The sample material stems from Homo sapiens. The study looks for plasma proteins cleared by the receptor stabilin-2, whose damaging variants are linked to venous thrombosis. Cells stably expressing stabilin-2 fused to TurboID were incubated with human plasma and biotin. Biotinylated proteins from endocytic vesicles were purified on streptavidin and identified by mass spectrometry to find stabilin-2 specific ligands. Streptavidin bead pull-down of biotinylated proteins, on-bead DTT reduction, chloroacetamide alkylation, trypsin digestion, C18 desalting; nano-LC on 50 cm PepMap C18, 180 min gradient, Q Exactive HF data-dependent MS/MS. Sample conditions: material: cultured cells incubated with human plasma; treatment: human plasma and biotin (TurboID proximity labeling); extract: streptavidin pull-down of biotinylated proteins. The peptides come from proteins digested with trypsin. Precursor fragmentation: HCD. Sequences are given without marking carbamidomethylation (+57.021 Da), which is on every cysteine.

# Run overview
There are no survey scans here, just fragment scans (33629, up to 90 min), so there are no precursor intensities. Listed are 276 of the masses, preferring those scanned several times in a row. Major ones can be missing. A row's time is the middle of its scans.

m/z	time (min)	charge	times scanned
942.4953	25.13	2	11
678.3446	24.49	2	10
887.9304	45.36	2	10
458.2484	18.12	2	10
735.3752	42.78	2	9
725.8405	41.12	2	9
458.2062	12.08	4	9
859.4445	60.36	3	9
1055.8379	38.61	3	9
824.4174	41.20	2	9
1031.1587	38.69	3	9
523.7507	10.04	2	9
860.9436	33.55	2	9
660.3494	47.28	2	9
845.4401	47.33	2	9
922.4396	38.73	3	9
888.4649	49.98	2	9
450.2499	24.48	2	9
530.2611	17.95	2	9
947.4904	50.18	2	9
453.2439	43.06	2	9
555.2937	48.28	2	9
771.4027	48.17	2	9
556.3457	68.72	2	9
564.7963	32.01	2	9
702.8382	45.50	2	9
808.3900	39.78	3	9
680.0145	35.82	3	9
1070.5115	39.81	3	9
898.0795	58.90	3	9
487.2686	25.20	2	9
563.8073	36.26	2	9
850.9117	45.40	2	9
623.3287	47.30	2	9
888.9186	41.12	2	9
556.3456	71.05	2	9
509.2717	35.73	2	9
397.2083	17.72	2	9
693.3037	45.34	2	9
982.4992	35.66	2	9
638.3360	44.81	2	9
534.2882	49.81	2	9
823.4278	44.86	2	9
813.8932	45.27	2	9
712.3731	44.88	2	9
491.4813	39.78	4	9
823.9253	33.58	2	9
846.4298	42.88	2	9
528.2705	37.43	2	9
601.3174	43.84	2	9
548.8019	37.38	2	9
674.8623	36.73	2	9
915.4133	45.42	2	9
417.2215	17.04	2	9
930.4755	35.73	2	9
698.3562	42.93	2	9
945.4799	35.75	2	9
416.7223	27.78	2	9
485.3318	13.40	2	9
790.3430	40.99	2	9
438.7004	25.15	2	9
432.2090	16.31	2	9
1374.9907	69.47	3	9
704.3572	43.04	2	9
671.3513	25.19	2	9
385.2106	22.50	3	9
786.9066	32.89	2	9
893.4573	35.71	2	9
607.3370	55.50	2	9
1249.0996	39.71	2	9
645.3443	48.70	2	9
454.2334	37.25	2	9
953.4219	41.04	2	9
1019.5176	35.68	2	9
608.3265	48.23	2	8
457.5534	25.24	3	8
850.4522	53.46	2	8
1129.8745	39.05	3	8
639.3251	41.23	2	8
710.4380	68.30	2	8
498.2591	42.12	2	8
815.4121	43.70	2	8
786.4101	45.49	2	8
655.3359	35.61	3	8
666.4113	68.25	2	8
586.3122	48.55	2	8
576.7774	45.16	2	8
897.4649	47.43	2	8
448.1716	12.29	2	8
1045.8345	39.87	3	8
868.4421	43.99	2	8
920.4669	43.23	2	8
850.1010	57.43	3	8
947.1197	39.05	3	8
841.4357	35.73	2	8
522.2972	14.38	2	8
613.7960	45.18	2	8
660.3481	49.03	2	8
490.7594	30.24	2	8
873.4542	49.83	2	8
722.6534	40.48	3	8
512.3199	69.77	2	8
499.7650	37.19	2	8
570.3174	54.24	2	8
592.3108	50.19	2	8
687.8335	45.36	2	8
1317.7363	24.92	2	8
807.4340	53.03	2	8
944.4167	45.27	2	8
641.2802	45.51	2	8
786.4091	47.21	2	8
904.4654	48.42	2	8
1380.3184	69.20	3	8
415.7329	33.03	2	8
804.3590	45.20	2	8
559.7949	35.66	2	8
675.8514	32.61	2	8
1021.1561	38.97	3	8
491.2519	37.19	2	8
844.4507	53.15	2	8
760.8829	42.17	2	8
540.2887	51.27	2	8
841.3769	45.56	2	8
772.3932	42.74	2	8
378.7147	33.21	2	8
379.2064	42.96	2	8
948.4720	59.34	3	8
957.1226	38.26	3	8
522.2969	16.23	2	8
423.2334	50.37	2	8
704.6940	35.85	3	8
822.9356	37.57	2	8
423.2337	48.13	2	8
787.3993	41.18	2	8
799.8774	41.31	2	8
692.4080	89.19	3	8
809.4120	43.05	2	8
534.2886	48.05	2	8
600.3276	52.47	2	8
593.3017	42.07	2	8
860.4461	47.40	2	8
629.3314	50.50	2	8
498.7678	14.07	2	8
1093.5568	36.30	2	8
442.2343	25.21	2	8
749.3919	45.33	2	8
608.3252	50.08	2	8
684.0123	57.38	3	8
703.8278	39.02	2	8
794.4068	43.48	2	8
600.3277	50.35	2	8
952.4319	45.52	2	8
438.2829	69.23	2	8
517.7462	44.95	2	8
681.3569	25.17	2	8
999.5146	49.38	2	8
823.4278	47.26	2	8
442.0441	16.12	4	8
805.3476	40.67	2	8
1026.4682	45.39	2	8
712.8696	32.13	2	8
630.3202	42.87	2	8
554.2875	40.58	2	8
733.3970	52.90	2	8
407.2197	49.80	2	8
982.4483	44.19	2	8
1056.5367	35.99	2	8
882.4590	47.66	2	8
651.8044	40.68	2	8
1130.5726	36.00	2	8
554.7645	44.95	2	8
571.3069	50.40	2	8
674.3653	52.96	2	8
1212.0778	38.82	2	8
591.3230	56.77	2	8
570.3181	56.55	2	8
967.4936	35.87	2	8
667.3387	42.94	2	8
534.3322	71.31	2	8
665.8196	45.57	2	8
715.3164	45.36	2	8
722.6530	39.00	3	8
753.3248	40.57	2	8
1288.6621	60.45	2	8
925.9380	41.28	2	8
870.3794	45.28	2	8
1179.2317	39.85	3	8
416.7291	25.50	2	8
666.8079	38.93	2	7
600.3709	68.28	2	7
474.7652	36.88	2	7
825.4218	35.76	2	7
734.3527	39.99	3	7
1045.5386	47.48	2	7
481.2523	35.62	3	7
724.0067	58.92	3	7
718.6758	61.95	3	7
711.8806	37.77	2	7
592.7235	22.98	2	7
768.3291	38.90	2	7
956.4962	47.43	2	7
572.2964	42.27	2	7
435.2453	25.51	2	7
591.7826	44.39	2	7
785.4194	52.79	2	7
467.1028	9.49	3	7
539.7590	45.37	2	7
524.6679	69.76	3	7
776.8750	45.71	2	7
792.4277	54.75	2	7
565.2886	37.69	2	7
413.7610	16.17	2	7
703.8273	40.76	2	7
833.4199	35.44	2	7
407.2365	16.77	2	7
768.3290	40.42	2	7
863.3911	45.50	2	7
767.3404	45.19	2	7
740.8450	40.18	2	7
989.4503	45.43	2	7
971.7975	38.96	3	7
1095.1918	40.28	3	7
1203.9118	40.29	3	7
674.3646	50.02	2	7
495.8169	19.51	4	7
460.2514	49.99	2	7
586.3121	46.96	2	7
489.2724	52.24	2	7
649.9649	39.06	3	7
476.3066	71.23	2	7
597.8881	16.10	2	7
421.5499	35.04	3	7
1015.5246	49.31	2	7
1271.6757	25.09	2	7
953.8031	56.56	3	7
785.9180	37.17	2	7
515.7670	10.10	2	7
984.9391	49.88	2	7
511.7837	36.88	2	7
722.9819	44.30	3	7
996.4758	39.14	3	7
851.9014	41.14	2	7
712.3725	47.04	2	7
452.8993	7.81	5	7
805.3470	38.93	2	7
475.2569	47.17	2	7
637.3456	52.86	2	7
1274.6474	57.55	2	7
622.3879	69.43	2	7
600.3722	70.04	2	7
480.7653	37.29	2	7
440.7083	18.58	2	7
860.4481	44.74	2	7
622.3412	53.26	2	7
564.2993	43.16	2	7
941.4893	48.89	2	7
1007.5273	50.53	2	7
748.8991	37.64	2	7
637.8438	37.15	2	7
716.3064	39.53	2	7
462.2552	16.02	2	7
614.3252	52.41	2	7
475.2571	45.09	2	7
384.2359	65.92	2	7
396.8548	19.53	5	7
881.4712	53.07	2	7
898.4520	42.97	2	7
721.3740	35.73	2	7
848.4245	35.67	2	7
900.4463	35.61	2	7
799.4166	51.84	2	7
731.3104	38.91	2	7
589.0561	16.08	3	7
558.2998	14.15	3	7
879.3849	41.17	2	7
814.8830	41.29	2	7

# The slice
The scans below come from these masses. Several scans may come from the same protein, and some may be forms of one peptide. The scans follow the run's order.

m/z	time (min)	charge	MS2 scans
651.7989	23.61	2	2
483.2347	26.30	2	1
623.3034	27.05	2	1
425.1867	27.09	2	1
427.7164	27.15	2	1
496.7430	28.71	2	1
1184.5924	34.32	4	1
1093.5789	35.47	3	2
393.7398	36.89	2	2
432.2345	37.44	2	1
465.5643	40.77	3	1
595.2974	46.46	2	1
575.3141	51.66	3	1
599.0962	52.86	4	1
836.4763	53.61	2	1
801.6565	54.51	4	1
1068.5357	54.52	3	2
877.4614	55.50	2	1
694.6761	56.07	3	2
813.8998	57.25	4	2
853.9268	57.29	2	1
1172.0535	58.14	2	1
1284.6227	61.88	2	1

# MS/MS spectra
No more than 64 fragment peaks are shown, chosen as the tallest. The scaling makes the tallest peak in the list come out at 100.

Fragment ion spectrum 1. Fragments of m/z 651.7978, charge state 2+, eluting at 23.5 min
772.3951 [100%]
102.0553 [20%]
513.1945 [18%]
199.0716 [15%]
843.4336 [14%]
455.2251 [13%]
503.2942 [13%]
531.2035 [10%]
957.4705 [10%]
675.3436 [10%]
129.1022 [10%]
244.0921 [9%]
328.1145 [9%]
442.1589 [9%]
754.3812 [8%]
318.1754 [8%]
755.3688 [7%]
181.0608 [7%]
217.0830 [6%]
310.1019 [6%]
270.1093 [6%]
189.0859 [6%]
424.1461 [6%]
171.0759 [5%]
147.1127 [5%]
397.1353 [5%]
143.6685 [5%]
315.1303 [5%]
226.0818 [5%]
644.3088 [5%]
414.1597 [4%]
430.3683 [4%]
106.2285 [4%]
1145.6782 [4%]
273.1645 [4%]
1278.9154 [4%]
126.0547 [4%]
Best hit: ESENAPGDGKGNK (prob. 99%)
Identified fragments: a1 = 102.0553; y1-H2O = 129.1022; y1 = 147.1127; a2 = 189.0859; b2-H2O = 199.0716; b2 = 217.0830; internal EN-H2O = 226.0818; internal EN = 244.0921; internal PGD = 270.1093; internal ENA = 315.1303; y3 = 318.1754; b3-H2O = 328.1145; b4-H2O = 442.1589; internal PGDGK = 455.2251; y5 = 503.2942; b5-H2O = 513.1945; b5 = 531.2035; y7 = 675.3436; y8-H2O = 754.3812; y8-NH3 = 755.3688; y8 = 772.3951; y9 = 843.4336; y10 = 957.4705

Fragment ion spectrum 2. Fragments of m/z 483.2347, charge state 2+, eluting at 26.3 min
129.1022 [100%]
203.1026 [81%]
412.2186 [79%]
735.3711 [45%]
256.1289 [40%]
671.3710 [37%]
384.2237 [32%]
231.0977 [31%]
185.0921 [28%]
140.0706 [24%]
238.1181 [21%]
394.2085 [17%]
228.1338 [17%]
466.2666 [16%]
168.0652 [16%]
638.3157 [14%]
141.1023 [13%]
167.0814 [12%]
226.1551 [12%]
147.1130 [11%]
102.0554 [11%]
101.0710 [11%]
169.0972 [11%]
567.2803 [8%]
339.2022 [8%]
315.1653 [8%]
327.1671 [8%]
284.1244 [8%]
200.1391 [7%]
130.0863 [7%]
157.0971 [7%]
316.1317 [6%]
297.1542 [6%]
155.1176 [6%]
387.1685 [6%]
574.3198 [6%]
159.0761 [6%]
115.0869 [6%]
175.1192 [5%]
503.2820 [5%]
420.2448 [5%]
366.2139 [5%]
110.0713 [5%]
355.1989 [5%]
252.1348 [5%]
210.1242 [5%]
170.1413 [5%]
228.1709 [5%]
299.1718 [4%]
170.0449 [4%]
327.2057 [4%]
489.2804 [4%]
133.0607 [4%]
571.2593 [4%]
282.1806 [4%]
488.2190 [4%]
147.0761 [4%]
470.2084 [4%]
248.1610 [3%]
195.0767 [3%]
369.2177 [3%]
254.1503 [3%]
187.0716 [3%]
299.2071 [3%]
Best hit: TEPAM(ox)ATTK (prob. 99%)
Identified fragments: imm. E = 102.0554; y1-H2O = 129.1022; y1-NH3 = 130.0863; y1 = 147.1130; a2 = 203.1026; b2 = 231.0977; y2 = 248.1610; internal PAM(ox) = 316.1317; internal PAM(ox)A = 387.1685; y4 = 420.2448; internal PAM(ox)AT = 488.2190; y5-CH4SO = 503.2820; y5 = 567.2803; y6-CH4SO = 574.3198; y6 = 638.3157; y7-CH4SO = 671.3710; y7 = 735.3711

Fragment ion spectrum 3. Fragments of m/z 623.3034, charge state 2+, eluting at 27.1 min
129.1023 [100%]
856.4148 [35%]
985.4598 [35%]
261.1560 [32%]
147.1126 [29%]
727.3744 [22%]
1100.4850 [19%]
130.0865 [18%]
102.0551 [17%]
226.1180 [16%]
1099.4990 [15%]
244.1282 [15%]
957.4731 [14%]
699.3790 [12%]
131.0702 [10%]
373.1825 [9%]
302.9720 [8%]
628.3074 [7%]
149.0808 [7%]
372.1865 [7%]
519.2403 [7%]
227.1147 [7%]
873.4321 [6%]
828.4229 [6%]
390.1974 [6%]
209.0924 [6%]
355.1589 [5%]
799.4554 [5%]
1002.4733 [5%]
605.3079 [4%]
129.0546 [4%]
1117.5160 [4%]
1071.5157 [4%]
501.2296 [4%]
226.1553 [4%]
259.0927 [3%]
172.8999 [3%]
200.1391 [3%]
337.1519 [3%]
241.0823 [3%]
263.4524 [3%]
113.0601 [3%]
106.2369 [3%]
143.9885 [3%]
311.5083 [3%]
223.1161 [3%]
Best hit: SREPTGVEENK (prob. 90%)
Identified fragments: imm. E = 102.0551; y1-H2O = 129.1023; y1-NH3 = 130.0865; y1 = 147.1126; b2-NH3 = 227.1147; internal EE-H2O = 241.0823; y2-NH3 = 244.1282; internal EE = 259.0927; y2 = 261.1560; y3-H2O = 372.1865; b3 = 373.1825; y3 = 390.1974; y4-H2O = 501.2296; y4 = 519.2403; b6 = 628.3074; a7 = 699.3790; b7 = 727.3744; a8 = 828.4229; b8 = 856.4148; y8 = 873.4321; b9 = 985.4598; y9 = 1002.4733; b10 = 1099.4990

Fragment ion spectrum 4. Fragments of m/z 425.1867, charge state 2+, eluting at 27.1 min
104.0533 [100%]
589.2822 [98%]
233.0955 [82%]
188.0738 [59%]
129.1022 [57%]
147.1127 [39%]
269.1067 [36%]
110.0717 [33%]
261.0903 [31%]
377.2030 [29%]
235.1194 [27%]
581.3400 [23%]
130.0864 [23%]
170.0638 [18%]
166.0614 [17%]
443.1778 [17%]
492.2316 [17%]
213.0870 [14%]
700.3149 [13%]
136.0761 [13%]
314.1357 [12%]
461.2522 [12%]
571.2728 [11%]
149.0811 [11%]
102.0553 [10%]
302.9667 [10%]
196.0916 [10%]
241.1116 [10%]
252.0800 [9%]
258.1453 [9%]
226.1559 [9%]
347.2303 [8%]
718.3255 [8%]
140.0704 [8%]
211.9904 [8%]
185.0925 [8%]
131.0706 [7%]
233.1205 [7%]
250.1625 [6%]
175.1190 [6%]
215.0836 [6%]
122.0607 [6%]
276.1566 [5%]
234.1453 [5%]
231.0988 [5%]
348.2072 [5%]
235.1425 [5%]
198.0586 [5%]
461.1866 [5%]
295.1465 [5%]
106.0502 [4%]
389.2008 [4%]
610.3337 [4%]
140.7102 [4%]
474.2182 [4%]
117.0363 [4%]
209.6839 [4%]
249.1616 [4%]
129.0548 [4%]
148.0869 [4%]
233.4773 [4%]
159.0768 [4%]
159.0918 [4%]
Best hit: MEPDTEK (prob. 99%)
Identified fragments: imm. E = 102.0553; imm. M = 104.0533; y1-H2O = 129.1022; y1-NH3 = 130.0864; y1 = 147.1127; internal PD-CO = 185.0925; internal PD = 213.0870; internal TE = 231.0988; a2 = 233.0955; y2-H2O = 258.1453; b2 = 261.0903; y2 = 276.1566; y5++ = 295.1465; internal PDT = 314.1357; y3 = 377.2030; internal EPDT = 443.1778; y4-H2O = 474.2182; y4 = 492.2316; y5-H2O = 571.2728; y5 = 589.2822; y6-H2O = 700.3149; y6 = 718.3255

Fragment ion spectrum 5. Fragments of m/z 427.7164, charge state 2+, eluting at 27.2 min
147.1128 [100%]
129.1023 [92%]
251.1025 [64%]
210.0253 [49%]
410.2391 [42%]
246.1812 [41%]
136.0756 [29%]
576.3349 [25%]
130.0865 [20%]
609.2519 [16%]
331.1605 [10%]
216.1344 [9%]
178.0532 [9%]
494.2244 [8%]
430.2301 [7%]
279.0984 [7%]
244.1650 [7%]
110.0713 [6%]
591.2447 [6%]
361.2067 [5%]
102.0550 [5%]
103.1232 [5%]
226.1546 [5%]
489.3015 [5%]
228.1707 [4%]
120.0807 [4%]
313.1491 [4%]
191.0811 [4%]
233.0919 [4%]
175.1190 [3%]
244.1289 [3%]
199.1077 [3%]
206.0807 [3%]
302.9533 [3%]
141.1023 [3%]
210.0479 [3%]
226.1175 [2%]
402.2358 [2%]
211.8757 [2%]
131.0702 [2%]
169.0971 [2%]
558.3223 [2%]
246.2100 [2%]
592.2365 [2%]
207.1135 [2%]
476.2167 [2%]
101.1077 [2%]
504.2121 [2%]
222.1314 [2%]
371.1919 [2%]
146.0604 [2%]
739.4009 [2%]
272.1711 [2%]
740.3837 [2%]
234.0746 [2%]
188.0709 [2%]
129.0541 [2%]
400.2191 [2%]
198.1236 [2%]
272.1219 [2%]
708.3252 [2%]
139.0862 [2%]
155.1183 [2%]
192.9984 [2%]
Best hit: DYSKDVK (prob. 99%)
Identified fragments: imm. K = 101.1077; y1-H2O = 129.1023; y1-NH3 = 130.0865; imm. Y = 136.0756; y1 = 147.1128; internal SK-H2O = 198.1236; internal SK = 216.1344; y2-H2O = 228.1707; internal KD = 244.1289; y2 = 246.1812; a2 = 251.1025; b2 = 279.0984; internal SKD-H2O = 313.1491; internal SKD = 331.1605; y3 = 361.2067; internal SKDV = 430.2301; b4-H2O = 476.2167; y4 = 489.3015; b4 = 494.2244; y5-H2O = 558.3223; y5 = 576.3349; b5-H2O = 591.2447; b5 = 609.2519; b6 = 708.3252; y6 = 739.4009

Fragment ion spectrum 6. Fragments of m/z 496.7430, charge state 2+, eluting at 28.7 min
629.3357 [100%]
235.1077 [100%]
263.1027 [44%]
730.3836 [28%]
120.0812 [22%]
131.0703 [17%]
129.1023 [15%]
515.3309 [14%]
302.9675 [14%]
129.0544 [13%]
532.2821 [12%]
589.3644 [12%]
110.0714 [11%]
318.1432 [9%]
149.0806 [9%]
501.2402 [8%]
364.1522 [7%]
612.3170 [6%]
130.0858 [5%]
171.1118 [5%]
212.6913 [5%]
Best hit: DFTPNRDK (prob. 90%)
Identified fragments: imm. F = 120.0812; y1-H2O = 129.1023; y1-NH3 = 130.0858; a2 = 235.1077; b2 = 263.1027; b3 = 364.1522; y4 = 532.2821; y5 = 629.3357; y6 = 730.3836

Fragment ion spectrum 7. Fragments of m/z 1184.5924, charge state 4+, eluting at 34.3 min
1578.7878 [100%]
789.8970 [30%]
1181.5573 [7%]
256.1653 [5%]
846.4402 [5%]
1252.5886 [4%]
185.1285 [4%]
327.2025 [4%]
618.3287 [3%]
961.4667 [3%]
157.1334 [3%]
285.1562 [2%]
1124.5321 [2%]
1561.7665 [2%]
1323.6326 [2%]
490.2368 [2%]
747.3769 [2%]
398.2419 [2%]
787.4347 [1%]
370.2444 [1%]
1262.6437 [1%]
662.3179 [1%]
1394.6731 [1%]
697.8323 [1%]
Best hit: none found

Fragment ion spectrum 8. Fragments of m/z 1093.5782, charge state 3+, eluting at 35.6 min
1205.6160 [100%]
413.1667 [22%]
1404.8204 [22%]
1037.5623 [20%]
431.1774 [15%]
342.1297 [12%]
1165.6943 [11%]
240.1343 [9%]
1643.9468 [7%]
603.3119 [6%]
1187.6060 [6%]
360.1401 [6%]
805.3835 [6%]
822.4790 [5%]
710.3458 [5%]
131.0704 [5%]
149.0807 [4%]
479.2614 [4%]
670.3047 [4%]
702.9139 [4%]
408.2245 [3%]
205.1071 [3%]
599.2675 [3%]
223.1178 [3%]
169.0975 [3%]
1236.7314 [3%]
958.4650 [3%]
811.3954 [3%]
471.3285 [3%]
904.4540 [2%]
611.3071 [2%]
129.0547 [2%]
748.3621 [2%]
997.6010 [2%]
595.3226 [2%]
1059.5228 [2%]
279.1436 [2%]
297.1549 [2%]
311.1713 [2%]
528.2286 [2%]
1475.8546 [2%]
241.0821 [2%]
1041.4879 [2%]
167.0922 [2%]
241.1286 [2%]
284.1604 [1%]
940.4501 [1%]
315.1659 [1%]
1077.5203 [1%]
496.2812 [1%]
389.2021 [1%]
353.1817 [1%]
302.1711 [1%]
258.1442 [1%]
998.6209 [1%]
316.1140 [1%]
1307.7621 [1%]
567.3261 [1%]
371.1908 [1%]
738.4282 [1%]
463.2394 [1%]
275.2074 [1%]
Best hit: unknown

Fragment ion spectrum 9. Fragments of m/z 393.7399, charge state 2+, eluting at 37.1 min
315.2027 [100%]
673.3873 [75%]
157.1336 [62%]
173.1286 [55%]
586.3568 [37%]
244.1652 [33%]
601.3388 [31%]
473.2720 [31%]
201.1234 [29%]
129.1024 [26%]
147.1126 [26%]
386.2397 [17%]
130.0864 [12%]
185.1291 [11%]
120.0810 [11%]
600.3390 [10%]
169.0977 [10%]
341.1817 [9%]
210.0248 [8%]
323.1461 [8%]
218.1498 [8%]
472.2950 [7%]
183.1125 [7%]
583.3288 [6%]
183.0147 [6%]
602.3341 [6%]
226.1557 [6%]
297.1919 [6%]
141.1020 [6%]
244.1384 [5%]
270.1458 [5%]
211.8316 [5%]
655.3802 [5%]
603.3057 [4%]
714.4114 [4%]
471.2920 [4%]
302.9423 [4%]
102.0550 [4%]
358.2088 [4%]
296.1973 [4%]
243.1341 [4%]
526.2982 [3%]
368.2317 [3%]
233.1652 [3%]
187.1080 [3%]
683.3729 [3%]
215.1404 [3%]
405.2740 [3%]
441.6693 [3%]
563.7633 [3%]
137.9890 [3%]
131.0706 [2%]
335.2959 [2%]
Best hit: ISLSAPAK (prob. 99%)
Identified fragments: y1-H2O = 129.1024; y1-NH3 = 130.0864; internal AP-CO = 141.1020; y1 = 147.1126; internal AP = 169.0977; a2 = 173.1286; b2-H2O = 183.1125; b2 = 201.1234; y2 = 218.1498; b3-H2O = 296.1973; y3-H2O = 297.1919; y3 = 315.2027; y4-H2O = 368.2317; y4 = 386.2397; y5 = 473.2720; y6 = 586.3568; y7-H2O = 655.3802; y7 = 673.3873

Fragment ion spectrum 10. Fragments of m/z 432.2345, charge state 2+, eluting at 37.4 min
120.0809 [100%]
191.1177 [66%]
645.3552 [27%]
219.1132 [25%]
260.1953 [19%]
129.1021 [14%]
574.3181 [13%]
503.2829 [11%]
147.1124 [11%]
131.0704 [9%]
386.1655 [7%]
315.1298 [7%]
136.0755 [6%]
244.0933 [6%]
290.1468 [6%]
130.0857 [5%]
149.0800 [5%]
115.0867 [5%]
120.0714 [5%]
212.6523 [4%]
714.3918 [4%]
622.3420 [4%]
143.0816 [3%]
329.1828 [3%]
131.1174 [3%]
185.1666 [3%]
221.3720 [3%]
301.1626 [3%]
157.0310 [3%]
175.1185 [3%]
Best hit: AFAAGADIK (prob. 85%)
Identified fragments: internal AA-CO = 115.0867; imm. F = 120.0809; y1-H2O = 129.1021; y1-NH3 = 130.0857; internal AA = 143.0816; y1 = 147.1124; a2 = 191.1177; b2 = 219.1132; internal GAD = 244.0933; y2 = 260.1953; b3 = 290.1468; internal AGAD = 315.1298; y5 = 503.2829; y6 = 574.3181; y7 = 645.3552

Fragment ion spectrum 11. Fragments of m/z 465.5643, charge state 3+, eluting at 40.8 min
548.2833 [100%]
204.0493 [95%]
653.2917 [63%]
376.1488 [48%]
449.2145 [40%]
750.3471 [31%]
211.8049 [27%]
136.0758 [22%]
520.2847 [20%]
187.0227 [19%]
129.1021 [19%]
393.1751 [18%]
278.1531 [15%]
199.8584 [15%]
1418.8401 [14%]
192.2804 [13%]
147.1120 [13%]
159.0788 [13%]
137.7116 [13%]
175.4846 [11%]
Best hit: YREVPPPYDMK (prob. 99%)
Identified fragments: y1-H2O = 129.1021; imm. Y = 136.0758; y1 = 147.1120; y2 = 278.1531; y3-NH3 = 376.1488; y3 = 393.1751; b3 = 449.2145; a4 = 520.2847; b4 = 548.2833; y5 = 653.2917; y6 = 750.3471

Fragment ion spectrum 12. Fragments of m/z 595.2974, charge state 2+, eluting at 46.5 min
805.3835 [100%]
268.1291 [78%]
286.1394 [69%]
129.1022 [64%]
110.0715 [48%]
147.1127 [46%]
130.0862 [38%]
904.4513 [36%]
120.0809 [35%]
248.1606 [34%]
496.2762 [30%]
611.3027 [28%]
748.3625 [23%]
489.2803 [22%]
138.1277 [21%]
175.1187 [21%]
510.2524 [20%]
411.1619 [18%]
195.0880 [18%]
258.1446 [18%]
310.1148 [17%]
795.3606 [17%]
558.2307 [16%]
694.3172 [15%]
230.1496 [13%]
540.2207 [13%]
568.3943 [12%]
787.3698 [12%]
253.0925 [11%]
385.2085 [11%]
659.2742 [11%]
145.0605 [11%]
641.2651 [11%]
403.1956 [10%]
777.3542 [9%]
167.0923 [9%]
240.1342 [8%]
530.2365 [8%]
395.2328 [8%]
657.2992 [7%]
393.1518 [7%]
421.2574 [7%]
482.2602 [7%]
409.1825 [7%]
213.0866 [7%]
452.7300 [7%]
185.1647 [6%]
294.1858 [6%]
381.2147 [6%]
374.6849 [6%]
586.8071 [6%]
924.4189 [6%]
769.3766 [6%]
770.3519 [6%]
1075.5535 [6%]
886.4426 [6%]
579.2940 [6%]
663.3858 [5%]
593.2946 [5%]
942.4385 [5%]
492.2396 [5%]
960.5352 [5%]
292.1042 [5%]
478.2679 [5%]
Best hit: unknown

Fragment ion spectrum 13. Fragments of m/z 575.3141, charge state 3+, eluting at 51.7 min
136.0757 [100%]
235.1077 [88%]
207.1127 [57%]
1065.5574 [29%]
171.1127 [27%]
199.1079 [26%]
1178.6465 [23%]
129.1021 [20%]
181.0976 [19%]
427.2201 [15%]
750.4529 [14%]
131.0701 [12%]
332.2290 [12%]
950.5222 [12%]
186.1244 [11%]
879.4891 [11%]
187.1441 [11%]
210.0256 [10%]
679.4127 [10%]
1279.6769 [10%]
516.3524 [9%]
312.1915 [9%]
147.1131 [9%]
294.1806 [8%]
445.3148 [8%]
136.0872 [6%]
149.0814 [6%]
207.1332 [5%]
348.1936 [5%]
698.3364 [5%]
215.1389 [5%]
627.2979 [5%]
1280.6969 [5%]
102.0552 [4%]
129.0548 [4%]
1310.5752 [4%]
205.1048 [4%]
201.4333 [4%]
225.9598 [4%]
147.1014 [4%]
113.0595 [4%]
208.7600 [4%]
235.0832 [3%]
Best hit: YAIPTIDAEAYAIGKK (prob. 99%)
Identified fragments: imm. E = 102.0552; y1-H2O = 129.1021; imm. Y = 136.0757; y1 = 147.1131; internal IG = 171.1127; internal PT-H2O = 181.0976; internal GK = 186.1244; internal TI-CO = 187.1441; internal PT = 199.1079; a2 = 207.1127; internal TI = 215.1389; b2 = 235.1077; internal IPT-H2O = 294.1806; internal IPT = 312.1915; y3 = 332.2290; b3 = 348.1936; internal PTID = 427.2201; y4 = 445.3148; y5 = 516.3524; internal PTIDAE = 627.2979; y6 = 679.4127; y7 = 750.4529; y8 = 879.4891; y9 = 950.5222; y10 = 1065.5574; y11 = 1178.6465; y12 = 1279.6769

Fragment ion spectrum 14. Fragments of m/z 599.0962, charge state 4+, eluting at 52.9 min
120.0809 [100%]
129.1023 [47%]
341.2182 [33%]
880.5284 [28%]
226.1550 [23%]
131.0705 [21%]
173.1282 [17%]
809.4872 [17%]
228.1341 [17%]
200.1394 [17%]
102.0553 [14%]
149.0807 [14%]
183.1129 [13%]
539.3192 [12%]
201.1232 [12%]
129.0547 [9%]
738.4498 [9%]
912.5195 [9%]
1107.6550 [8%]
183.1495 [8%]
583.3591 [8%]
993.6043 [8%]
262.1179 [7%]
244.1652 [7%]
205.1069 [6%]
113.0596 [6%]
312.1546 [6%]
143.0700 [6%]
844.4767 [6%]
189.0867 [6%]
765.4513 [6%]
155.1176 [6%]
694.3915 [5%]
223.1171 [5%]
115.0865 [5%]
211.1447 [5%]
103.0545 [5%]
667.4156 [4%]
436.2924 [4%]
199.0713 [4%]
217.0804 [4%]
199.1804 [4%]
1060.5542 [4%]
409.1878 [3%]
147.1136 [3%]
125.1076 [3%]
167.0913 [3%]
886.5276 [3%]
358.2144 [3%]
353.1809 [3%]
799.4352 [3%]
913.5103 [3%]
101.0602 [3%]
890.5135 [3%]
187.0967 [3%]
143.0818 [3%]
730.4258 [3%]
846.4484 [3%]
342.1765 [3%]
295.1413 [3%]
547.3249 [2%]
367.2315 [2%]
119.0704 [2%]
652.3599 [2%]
Best hit: LSEPKPIFFNLNIAAAKPTPPK (prob. 99%)
Identified fragments: imm. E = 102.0553; internal AA-CO = 115.0865; imm. F = 120.0809; y1-H2O = 129.1023; internal AA = 143.0818; y1 = 147.1136; a2 = 173.1282; b2-H2O = 183.1129; internal PI-CO = 183.1495; internal SE-CO = 189.0867; internal SE-H2O = 199.0713; internal AK = 200.1394; b2 = 201.1232; internal PI = 211.1447; internal SE = 217.0804; y2-H2O = 226.1550; internal NL = 228.1341; y2 = 244.1652; internal FN = 262.1179; b3-H2O = 312.1546; y3 = 341.2182; internal NLN = 342.1765; internal PIF = 358.2144; internal FFN = 409.1878; internal PKPI = 436.2924; y5 = 539.3192; internal PKPIF = 583.3591; b6 = 652.3599; y6 = 667.4156; internal PKPIFF = 730.4258; y7 = 738.4498; b7 = 765.4513; y8 = 809.4872; y9 = 880.5284; b8 = 912.5195; y10 = 993.6043; y11 = 1107.6550

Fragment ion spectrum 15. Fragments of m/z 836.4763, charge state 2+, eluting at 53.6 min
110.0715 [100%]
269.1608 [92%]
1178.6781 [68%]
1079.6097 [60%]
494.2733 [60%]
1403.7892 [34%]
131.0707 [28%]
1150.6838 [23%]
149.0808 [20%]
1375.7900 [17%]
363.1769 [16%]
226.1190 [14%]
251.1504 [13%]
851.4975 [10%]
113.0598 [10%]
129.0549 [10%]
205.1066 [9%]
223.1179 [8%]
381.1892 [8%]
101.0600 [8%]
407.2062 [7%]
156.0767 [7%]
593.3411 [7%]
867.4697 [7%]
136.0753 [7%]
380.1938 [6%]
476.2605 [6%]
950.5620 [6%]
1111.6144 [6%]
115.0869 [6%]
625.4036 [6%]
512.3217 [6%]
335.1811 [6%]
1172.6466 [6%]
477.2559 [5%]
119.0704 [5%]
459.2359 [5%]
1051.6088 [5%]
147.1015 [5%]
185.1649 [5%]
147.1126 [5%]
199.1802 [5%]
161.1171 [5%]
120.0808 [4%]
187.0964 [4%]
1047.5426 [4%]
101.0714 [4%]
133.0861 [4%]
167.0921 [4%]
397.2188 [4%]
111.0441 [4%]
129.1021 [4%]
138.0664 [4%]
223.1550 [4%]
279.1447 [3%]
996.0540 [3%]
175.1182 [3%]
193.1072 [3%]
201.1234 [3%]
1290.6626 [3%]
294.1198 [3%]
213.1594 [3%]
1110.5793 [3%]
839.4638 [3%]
Best hit: LLERLPEVEVPQHL (prob. 99%)
Identified fragments: imm. Q = 101.0714; imm. H = 110.0715; a2 = 199.1802; internal PQ = 226.1190; y2-H2O = 251.1504; y2 = 269.1608; internal PQH = 363.1769; y3-NH3 = 380.1938; y3 = 397.2188; y4-H2O = 476.2605; y4 = 494.2733; b4 = 512.3217; y5 = 593.3411; b5 = 625.4036; b7 = 851.4975; b8 = 950.5620; y9 = 1047.5426; a9 = 1051.6088; b9 = 1079.6097; a10 = 1150.6838; b10 = 1178.6781; a12 = 1375.7900; b12 = 1403.7892

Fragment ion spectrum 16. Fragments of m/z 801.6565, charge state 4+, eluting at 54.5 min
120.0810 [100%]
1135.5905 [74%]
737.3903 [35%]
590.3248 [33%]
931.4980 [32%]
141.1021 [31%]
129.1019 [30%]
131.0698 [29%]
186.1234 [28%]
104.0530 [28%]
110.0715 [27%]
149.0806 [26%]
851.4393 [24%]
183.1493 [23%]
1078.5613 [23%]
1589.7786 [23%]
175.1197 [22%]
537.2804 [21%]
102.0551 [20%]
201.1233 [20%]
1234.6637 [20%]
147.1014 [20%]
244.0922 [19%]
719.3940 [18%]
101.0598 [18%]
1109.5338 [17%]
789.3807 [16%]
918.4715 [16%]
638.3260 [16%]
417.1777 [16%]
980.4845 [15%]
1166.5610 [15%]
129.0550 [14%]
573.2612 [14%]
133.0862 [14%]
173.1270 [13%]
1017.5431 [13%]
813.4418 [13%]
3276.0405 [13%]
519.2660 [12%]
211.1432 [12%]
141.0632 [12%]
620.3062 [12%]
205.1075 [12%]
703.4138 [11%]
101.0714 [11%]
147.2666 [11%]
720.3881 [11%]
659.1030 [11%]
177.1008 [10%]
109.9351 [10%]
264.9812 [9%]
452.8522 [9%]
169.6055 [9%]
Best hit: HQGTITVNEEGTQATTVTTVGFMPLSTQVR (prob. 90%)
Identified fragments: imm. Q = 101.0714; imm. E = 102.0551; imm. M = 104.0530; imm. H = 110.0715; imm. F = 120.0810; internal TV-CO = 173.1270; y1 = 175.1197; internal PL-CO = 183.1493; internal TV = 201.1233; internal PL = 211.1432; internal NE = 244.0922; b5-H2O = 519.2660; b5 = 537.2804; y5 = 590.3248; b6-H2O = 620.3062; b6 = 638.3260; y6 = 703.4138; b7-H2O = 719.3940; b7 = 737.3903; b8 = 851.4393; y8 = 931.4980; b9 = 980.4845; y9 = 1078.5613; b10 = 1109.5338; y10 = 1135.5905; b11 = 1166.5610; y11 = 1234.6637

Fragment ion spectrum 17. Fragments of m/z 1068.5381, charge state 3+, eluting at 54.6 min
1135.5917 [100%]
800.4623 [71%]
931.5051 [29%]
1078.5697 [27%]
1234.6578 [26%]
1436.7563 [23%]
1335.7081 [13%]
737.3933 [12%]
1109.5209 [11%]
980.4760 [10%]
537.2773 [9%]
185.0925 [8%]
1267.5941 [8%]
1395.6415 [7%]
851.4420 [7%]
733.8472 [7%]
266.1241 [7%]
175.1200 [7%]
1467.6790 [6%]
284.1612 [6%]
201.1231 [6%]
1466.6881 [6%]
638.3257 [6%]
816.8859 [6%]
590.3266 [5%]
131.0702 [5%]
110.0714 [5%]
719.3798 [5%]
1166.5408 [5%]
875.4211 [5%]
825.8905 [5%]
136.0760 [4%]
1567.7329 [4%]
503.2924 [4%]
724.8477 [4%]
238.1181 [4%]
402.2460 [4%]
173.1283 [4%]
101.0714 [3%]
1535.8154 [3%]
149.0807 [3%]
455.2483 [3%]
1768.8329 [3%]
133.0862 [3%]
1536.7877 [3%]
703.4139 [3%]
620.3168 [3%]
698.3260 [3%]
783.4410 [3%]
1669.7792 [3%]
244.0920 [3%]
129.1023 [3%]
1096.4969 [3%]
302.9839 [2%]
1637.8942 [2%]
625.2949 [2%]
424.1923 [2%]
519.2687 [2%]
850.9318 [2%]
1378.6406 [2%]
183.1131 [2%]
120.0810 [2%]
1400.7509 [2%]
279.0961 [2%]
The same neutral mass as scan 16, at another charge and at about the same time. Recurring here: that scan's b11, y1, y5, y6, y8, y9, y10 and y11.
Best hit: HQGTITVNEEGTQATTVTTVGFMPLSTQVR (prob. 99%)
Identified fragments: imm. Q = 101.0714; imm. H = 110.0714; imm. F = 120.0810; internal TV-CO = 173.1283; y1 = 175.1200; internal TV-H2O = 183.1131; internal TV = 201.1231; internal NE = 244.0920; b2 = 266.1241; y3 = 402.2460; b4 = 424.1923; y4 = 503.2924; b5-H2O = 519.2687; b5 = 537.2773; y5 = 590.3266; b6-H2O = 620.3168; b12-H2O++ = 625.2949; b6 = 638.3257; b13++ = 698.3260; y6 = 703.4139; b7-H2O = 719.3798; b14-H2O++ = 724.8477; b14++ = 733.8472; b7 = 737.3933; y7-NH3 = 783.4410; y7 = 800.4623; b16-H2O++ = 825.8905; b8 = 851.4420; b17-H2O++ = 875.4211; y8 = 931.5051; b9 = 980.4760; y9 = 1078.5697; b10 = 1109.5209; y10 = 1135.5917; b11 = 1166.5408; y11 = 1234.6578; b12 = 1267.5941; y12 = 1335.7081; b13 = 1395.6415; y13 = 1436.7563; b14 = 1466.6881; b14 isotope = 1467.6790; y14 = 1535.8154; b15 = 1567.7329

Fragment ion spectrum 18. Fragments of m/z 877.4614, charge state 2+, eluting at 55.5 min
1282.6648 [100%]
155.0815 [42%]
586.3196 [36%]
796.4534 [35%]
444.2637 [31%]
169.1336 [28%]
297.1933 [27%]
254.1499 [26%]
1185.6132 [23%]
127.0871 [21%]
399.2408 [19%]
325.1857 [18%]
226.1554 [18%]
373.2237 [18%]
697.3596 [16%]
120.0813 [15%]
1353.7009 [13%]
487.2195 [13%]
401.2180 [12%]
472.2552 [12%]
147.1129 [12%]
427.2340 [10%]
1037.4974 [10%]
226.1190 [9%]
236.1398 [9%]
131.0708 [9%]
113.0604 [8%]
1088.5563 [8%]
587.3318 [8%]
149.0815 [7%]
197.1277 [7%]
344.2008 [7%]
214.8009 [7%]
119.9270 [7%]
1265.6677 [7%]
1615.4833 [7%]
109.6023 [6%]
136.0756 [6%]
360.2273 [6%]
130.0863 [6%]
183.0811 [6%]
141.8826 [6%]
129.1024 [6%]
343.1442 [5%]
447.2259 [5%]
Best hit: GPVFAPPYEPLPENVK (prob. 99%)
Identified fragments: imm. F = 120.0813; a2 = 127.0871; y1-H2O = 129.1024; y1-NH3 = 130.0863; imm. Y = 136.0756; y1 = 147.1129; b2 = 155.0815; internal PV-CO = 169.1336; internal PV = 197.1277; a3 = 226.1554; b3-H2O = 236.1398; b3 = 254.1499; y3 = 360.2273; a4 = 373.2237; b4 = 401.2180; a5 = 444.2637; b5 = 472.2552; internal PPYE = 487.2195; y5 = 586.3196; internal PPYEPL = 697.3596; y7 = 796.4534; y9 = 1088.5563; y10 = 1185.6132; y11 = 1282.6648; y12 = 1353.7009

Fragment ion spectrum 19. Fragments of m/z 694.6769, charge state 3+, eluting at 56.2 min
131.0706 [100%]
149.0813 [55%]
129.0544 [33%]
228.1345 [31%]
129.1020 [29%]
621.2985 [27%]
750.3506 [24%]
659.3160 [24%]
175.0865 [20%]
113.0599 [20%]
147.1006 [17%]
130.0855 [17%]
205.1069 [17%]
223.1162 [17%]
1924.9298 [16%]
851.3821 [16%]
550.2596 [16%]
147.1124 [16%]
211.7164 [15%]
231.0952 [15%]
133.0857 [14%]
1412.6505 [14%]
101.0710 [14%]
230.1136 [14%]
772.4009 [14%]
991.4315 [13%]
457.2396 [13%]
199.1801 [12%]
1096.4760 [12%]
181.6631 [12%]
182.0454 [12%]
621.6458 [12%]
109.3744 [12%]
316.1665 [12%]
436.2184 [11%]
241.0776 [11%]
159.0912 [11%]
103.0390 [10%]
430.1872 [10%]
Best hit: unknown

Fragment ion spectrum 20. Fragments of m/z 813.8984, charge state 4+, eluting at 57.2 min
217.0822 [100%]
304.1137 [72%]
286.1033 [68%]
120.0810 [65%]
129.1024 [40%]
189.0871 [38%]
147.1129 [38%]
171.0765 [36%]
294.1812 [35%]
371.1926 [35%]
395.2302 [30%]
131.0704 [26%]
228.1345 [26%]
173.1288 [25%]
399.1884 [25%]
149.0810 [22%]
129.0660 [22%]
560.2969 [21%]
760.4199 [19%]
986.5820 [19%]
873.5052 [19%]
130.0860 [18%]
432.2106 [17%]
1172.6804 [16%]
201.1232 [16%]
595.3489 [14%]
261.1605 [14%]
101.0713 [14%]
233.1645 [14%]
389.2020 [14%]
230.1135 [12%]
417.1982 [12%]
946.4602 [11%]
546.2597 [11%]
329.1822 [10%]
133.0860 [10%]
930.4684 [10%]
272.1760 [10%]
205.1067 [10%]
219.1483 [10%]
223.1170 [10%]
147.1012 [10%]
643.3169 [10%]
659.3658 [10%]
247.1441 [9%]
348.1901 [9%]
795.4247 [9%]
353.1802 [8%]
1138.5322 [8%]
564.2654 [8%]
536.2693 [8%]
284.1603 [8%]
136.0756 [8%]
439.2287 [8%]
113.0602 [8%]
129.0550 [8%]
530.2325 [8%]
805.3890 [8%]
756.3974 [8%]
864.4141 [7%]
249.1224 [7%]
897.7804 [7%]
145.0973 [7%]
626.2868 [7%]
Best hit: TDSLFVLPSRDDATPVRDEPMDAESITFK (prob. 90%)
Identified fragments: imm. F = 120.0810; y1-H2O = 129.1024; y1-NH3 = 130.0860; y1 = 147.1129; internal SL-CO = 173.1288; a2 = 189.0871; internal SL = 201.1232; b2 = 217.0822; internal FV-CO = 219.1483; internal LF-CO = 233.1645; internal FV = 247.1441; internal TF = 249.1224; internal LF = 261.1605; b3-H2O = 286.1033; y2 = 294.1812; b3 = 304.1137; internal SLF = 348.1901; a4 = 389.2020; y3 = 395.2302; b4-H2O = 399.1884; b4 = 417.1982; a5 = 536.2693; b5-H2O = 546.2597; b5 = 564.2654; y5 = 595.3489; y7 = 795.4247

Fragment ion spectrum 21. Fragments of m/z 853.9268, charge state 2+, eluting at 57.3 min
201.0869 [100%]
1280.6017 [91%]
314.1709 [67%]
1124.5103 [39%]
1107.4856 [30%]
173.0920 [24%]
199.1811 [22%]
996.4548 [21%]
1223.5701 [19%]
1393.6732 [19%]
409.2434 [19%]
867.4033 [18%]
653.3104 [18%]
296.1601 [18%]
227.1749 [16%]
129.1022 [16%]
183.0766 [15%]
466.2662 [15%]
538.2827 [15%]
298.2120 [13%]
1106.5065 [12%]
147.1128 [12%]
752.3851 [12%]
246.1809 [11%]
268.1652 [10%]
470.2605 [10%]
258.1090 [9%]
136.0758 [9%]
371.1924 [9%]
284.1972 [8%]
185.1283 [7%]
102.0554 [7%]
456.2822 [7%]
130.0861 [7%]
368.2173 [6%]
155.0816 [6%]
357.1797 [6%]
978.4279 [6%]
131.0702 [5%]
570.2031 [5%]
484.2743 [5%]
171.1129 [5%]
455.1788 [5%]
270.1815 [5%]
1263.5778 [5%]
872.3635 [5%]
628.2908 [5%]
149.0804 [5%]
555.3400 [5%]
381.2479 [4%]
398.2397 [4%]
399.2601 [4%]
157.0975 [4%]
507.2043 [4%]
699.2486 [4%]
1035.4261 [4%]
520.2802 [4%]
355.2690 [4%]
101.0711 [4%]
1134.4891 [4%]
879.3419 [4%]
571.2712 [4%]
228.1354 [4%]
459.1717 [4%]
Best hit: EALLGVQEDVDEYVK (prob. 99%)
Identified fragments: imm. Q = 101.0711; a1 = 102.0554; y1-H2O = 129.1022; y1-NH3 = 130.0861; imm. Y = 136.0758; y1 = 147.1128; internal GV = 157.0975; internal LG = 171.1129; a2 = 173.0920; b2-H2O = 183.0766; internal AL = 185.1283; internal LL-CO = 199.1811; b2 = 201.0869; internal LL = 227.1749; internal VQ = 228.1354; y2 = 246.1809; internal QE = 258.1090; internal LGV = 270.1815; internal LLG = 284.1972; b3-H2O = 296.1601; internal ALL = 298.2120; b3 = 314.1709; internal LGVQ = 398.2397; y3 = 409.2434; a5 = 456.2822; internal EDVD = 459.1717; b5-H2O = 466.2662; b5 = 484.2743; internal VDEY = 507.2043; y4-H2O = 520.2802; y4 = 538.2827; y5 = 653.3104; y6 = 752.3851; y7 = 867.4033; y8-H2O = 978.4279; y8 = 996.4548; y9-H2O = 1106.5065; y9-NH3 = 1107.4856; y9 = 1124.5103; y10 = 1223.5701; y11-NH3 = 1263.5778; y11 = 1280.6017; y12 = 1393.6732

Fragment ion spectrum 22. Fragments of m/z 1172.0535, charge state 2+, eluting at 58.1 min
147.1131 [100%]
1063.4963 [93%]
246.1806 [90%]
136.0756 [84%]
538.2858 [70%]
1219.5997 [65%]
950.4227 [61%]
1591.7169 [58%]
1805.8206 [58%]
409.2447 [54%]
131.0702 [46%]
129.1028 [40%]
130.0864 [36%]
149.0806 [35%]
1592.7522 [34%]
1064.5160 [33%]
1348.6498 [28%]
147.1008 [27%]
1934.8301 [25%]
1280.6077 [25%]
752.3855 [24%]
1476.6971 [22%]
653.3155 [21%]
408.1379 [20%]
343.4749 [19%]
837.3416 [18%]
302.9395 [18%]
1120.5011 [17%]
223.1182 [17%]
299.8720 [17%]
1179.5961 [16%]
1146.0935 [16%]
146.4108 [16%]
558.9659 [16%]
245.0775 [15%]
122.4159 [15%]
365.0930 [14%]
Against scan 21, this peptide measures about 636.25 Da heavier. Shared peaks include that scan's y1, y2, y3, y4, y5, y6 and y11. Shifted by that mass: that scan's b2 to 837.3416 (b7 here), b3 to 950.4227 (b8 here).
Best hit: SDYDREALLGVQEDVDEYVK (prob. 99%)
Identified fragments: y1-H2O = 129.1028; y1-NH3 = 130.0864; imm. Y = 136.0756; y1 = 147.1131; internal ED = 245.0775; y2 = 246.1806; internal DEY = 408.1379; y3 = 409.2447; y4 = 538.2858; y5 = 653.3155; y6 = 752.3855; b7 = 837.3416; b8 = 950.4227; b9 = 1063.4963; b11 = 1219.5997; y11 = 1280.6077; b13 = 1476.6971; b14 = 1591.7169; b16 = 1805.8206; b17 = 1934.8301

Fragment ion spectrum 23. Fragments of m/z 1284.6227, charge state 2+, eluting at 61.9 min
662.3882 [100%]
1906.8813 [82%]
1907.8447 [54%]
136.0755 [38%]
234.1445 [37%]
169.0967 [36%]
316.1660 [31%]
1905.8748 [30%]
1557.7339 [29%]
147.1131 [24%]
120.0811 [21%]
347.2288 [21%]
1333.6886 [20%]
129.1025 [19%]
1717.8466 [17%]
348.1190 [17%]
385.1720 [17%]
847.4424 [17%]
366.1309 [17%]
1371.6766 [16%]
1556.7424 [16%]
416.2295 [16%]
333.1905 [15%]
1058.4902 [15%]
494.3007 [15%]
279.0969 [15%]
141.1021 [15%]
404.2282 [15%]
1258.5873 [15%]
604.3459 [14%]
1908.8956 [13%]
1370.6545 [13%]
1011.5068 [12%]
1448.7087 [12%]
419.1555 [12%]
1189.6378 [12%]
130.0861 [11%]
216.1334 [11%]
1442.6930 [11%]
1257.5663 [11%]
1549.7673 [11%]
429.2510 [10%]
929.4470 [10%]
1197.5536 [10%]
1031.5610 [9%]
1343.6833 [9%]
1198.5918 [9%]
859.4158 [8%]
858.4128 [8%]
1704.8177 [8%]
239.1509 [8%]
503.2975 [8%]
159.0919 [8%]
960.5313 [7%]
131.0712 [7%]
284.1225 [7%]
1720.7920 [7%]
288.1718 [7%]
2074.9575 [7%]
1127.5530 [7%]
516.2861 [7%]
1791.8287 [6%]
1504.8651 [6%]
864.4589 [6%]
Best hit: VREYYFAEAQ(deam)IADFSDPAFISK (prob. 98%)
Identified fragments: imm. F = 120.0811; y1-H2O = 129.1025; y1-NH3 = 130.0861; imm. Y = 136.0755; internal PA-CO = 141.1021; y1 = 147.1131; internal PA = 169.0967; y2-H2O = 216.1334; y2 = 234.1445; b2-NH3 = 239.1509; internal DPA = 284.1225; internal PAF = 316.1660; y3 = 347.2288; internal PAFI = 429.2510; y4 = 494.3007; internal PAFIS = 516.2861; y6 = 662.3882; b6 = 858.4128; b6 isotope = 859.4158; y8 = 864.4589; b7 = 929.4470; y9 = 1011.5068; b8 = 1058.4902; b10 = 1258.5873; b11 = 1371.6766; b12 = 1442.6930; b13 = 1557.7339; b14 = 1704.8177; b15 = 1791.8287; b16 = 1906.8813; b18 = 2074.9575

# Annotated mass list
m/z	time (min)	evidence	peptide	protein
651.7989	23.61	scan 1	ESENAPGDGKGNK	RBBP6
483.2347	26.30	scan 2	TEPAM(ox)ATTK	RBBP6
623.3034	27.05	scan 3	SREPTGVEENK	RBBP6
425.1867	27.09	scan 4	MEPDTEK	RBBP6
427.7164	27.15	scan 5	DYSKDVK	RBBP6
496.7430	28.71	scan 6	DFTPNRDK	RBBP6
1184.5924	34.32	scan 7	unknown	-
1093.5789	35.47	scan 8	unknown	-
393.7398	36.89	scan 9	ISLSAPAK	RBBP6
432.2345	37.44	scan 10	AFAAGADIK	ECHS1
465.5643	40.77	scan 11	YREVPPPYDMK	RBBP6
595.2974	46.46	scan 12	unknown	-
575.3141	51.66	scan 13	YAIPTIDAEAYAIGKK	RBBP6
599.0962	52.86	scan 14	LSEPKPIFFNLNIAAAKPTPPK	SON
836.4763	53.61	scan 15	LLERLPEVEVPQHL	NUCB1
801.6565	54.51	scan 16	HQGTITVNEEGTQATTVTTVGFMPLSTQVR	SERPIND1
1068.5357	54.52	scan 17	HQGTITVNEEGTQATTVTTVGFMPLSTQVR	SERPIND1
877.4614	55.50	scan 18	GPVFAPPYEPLPENVK	TOP1
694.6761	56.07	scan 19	unknown	-
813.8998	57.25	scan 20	TDSLFVLPSRDDATPVRDEPMDAESITFK	RBBP6
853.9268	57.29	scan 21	EALLGVQEDVDEYVK	RCN2
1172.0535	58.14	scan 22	SDYDREALLGVQEDVDEYVK	RCN2
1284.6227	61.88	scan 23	VREYYFAEAQ(deam)IADFSDPAFISK	SERPIND1

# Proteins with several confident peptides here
- Scans 1, 2, 3, 4, 5, 6, 9, 11, 13 and 20: 10 peptides of E3 ubiquitin-protein ligase RBBP6 (RBBP6, Q7Z6E9). These scans cover residues 92-100, 218-233, 799-809, 920-932, 960-999, 1113-1119, 1184-1190, 1200-1207 and 1466-1473 of its 1792 residues.
- Scans 16, 17 and 23: 2 peptides of Heparin cofactor 2 (SERPIND1, P05546). These scans cover residues 240-261 and 439-468 of its 499 residues.
- Scans 21 and 22: 2 peptides of Reticulocalbin-2 (RCN2, Q14257). These scans cover residues 37-56 of its 317 residues.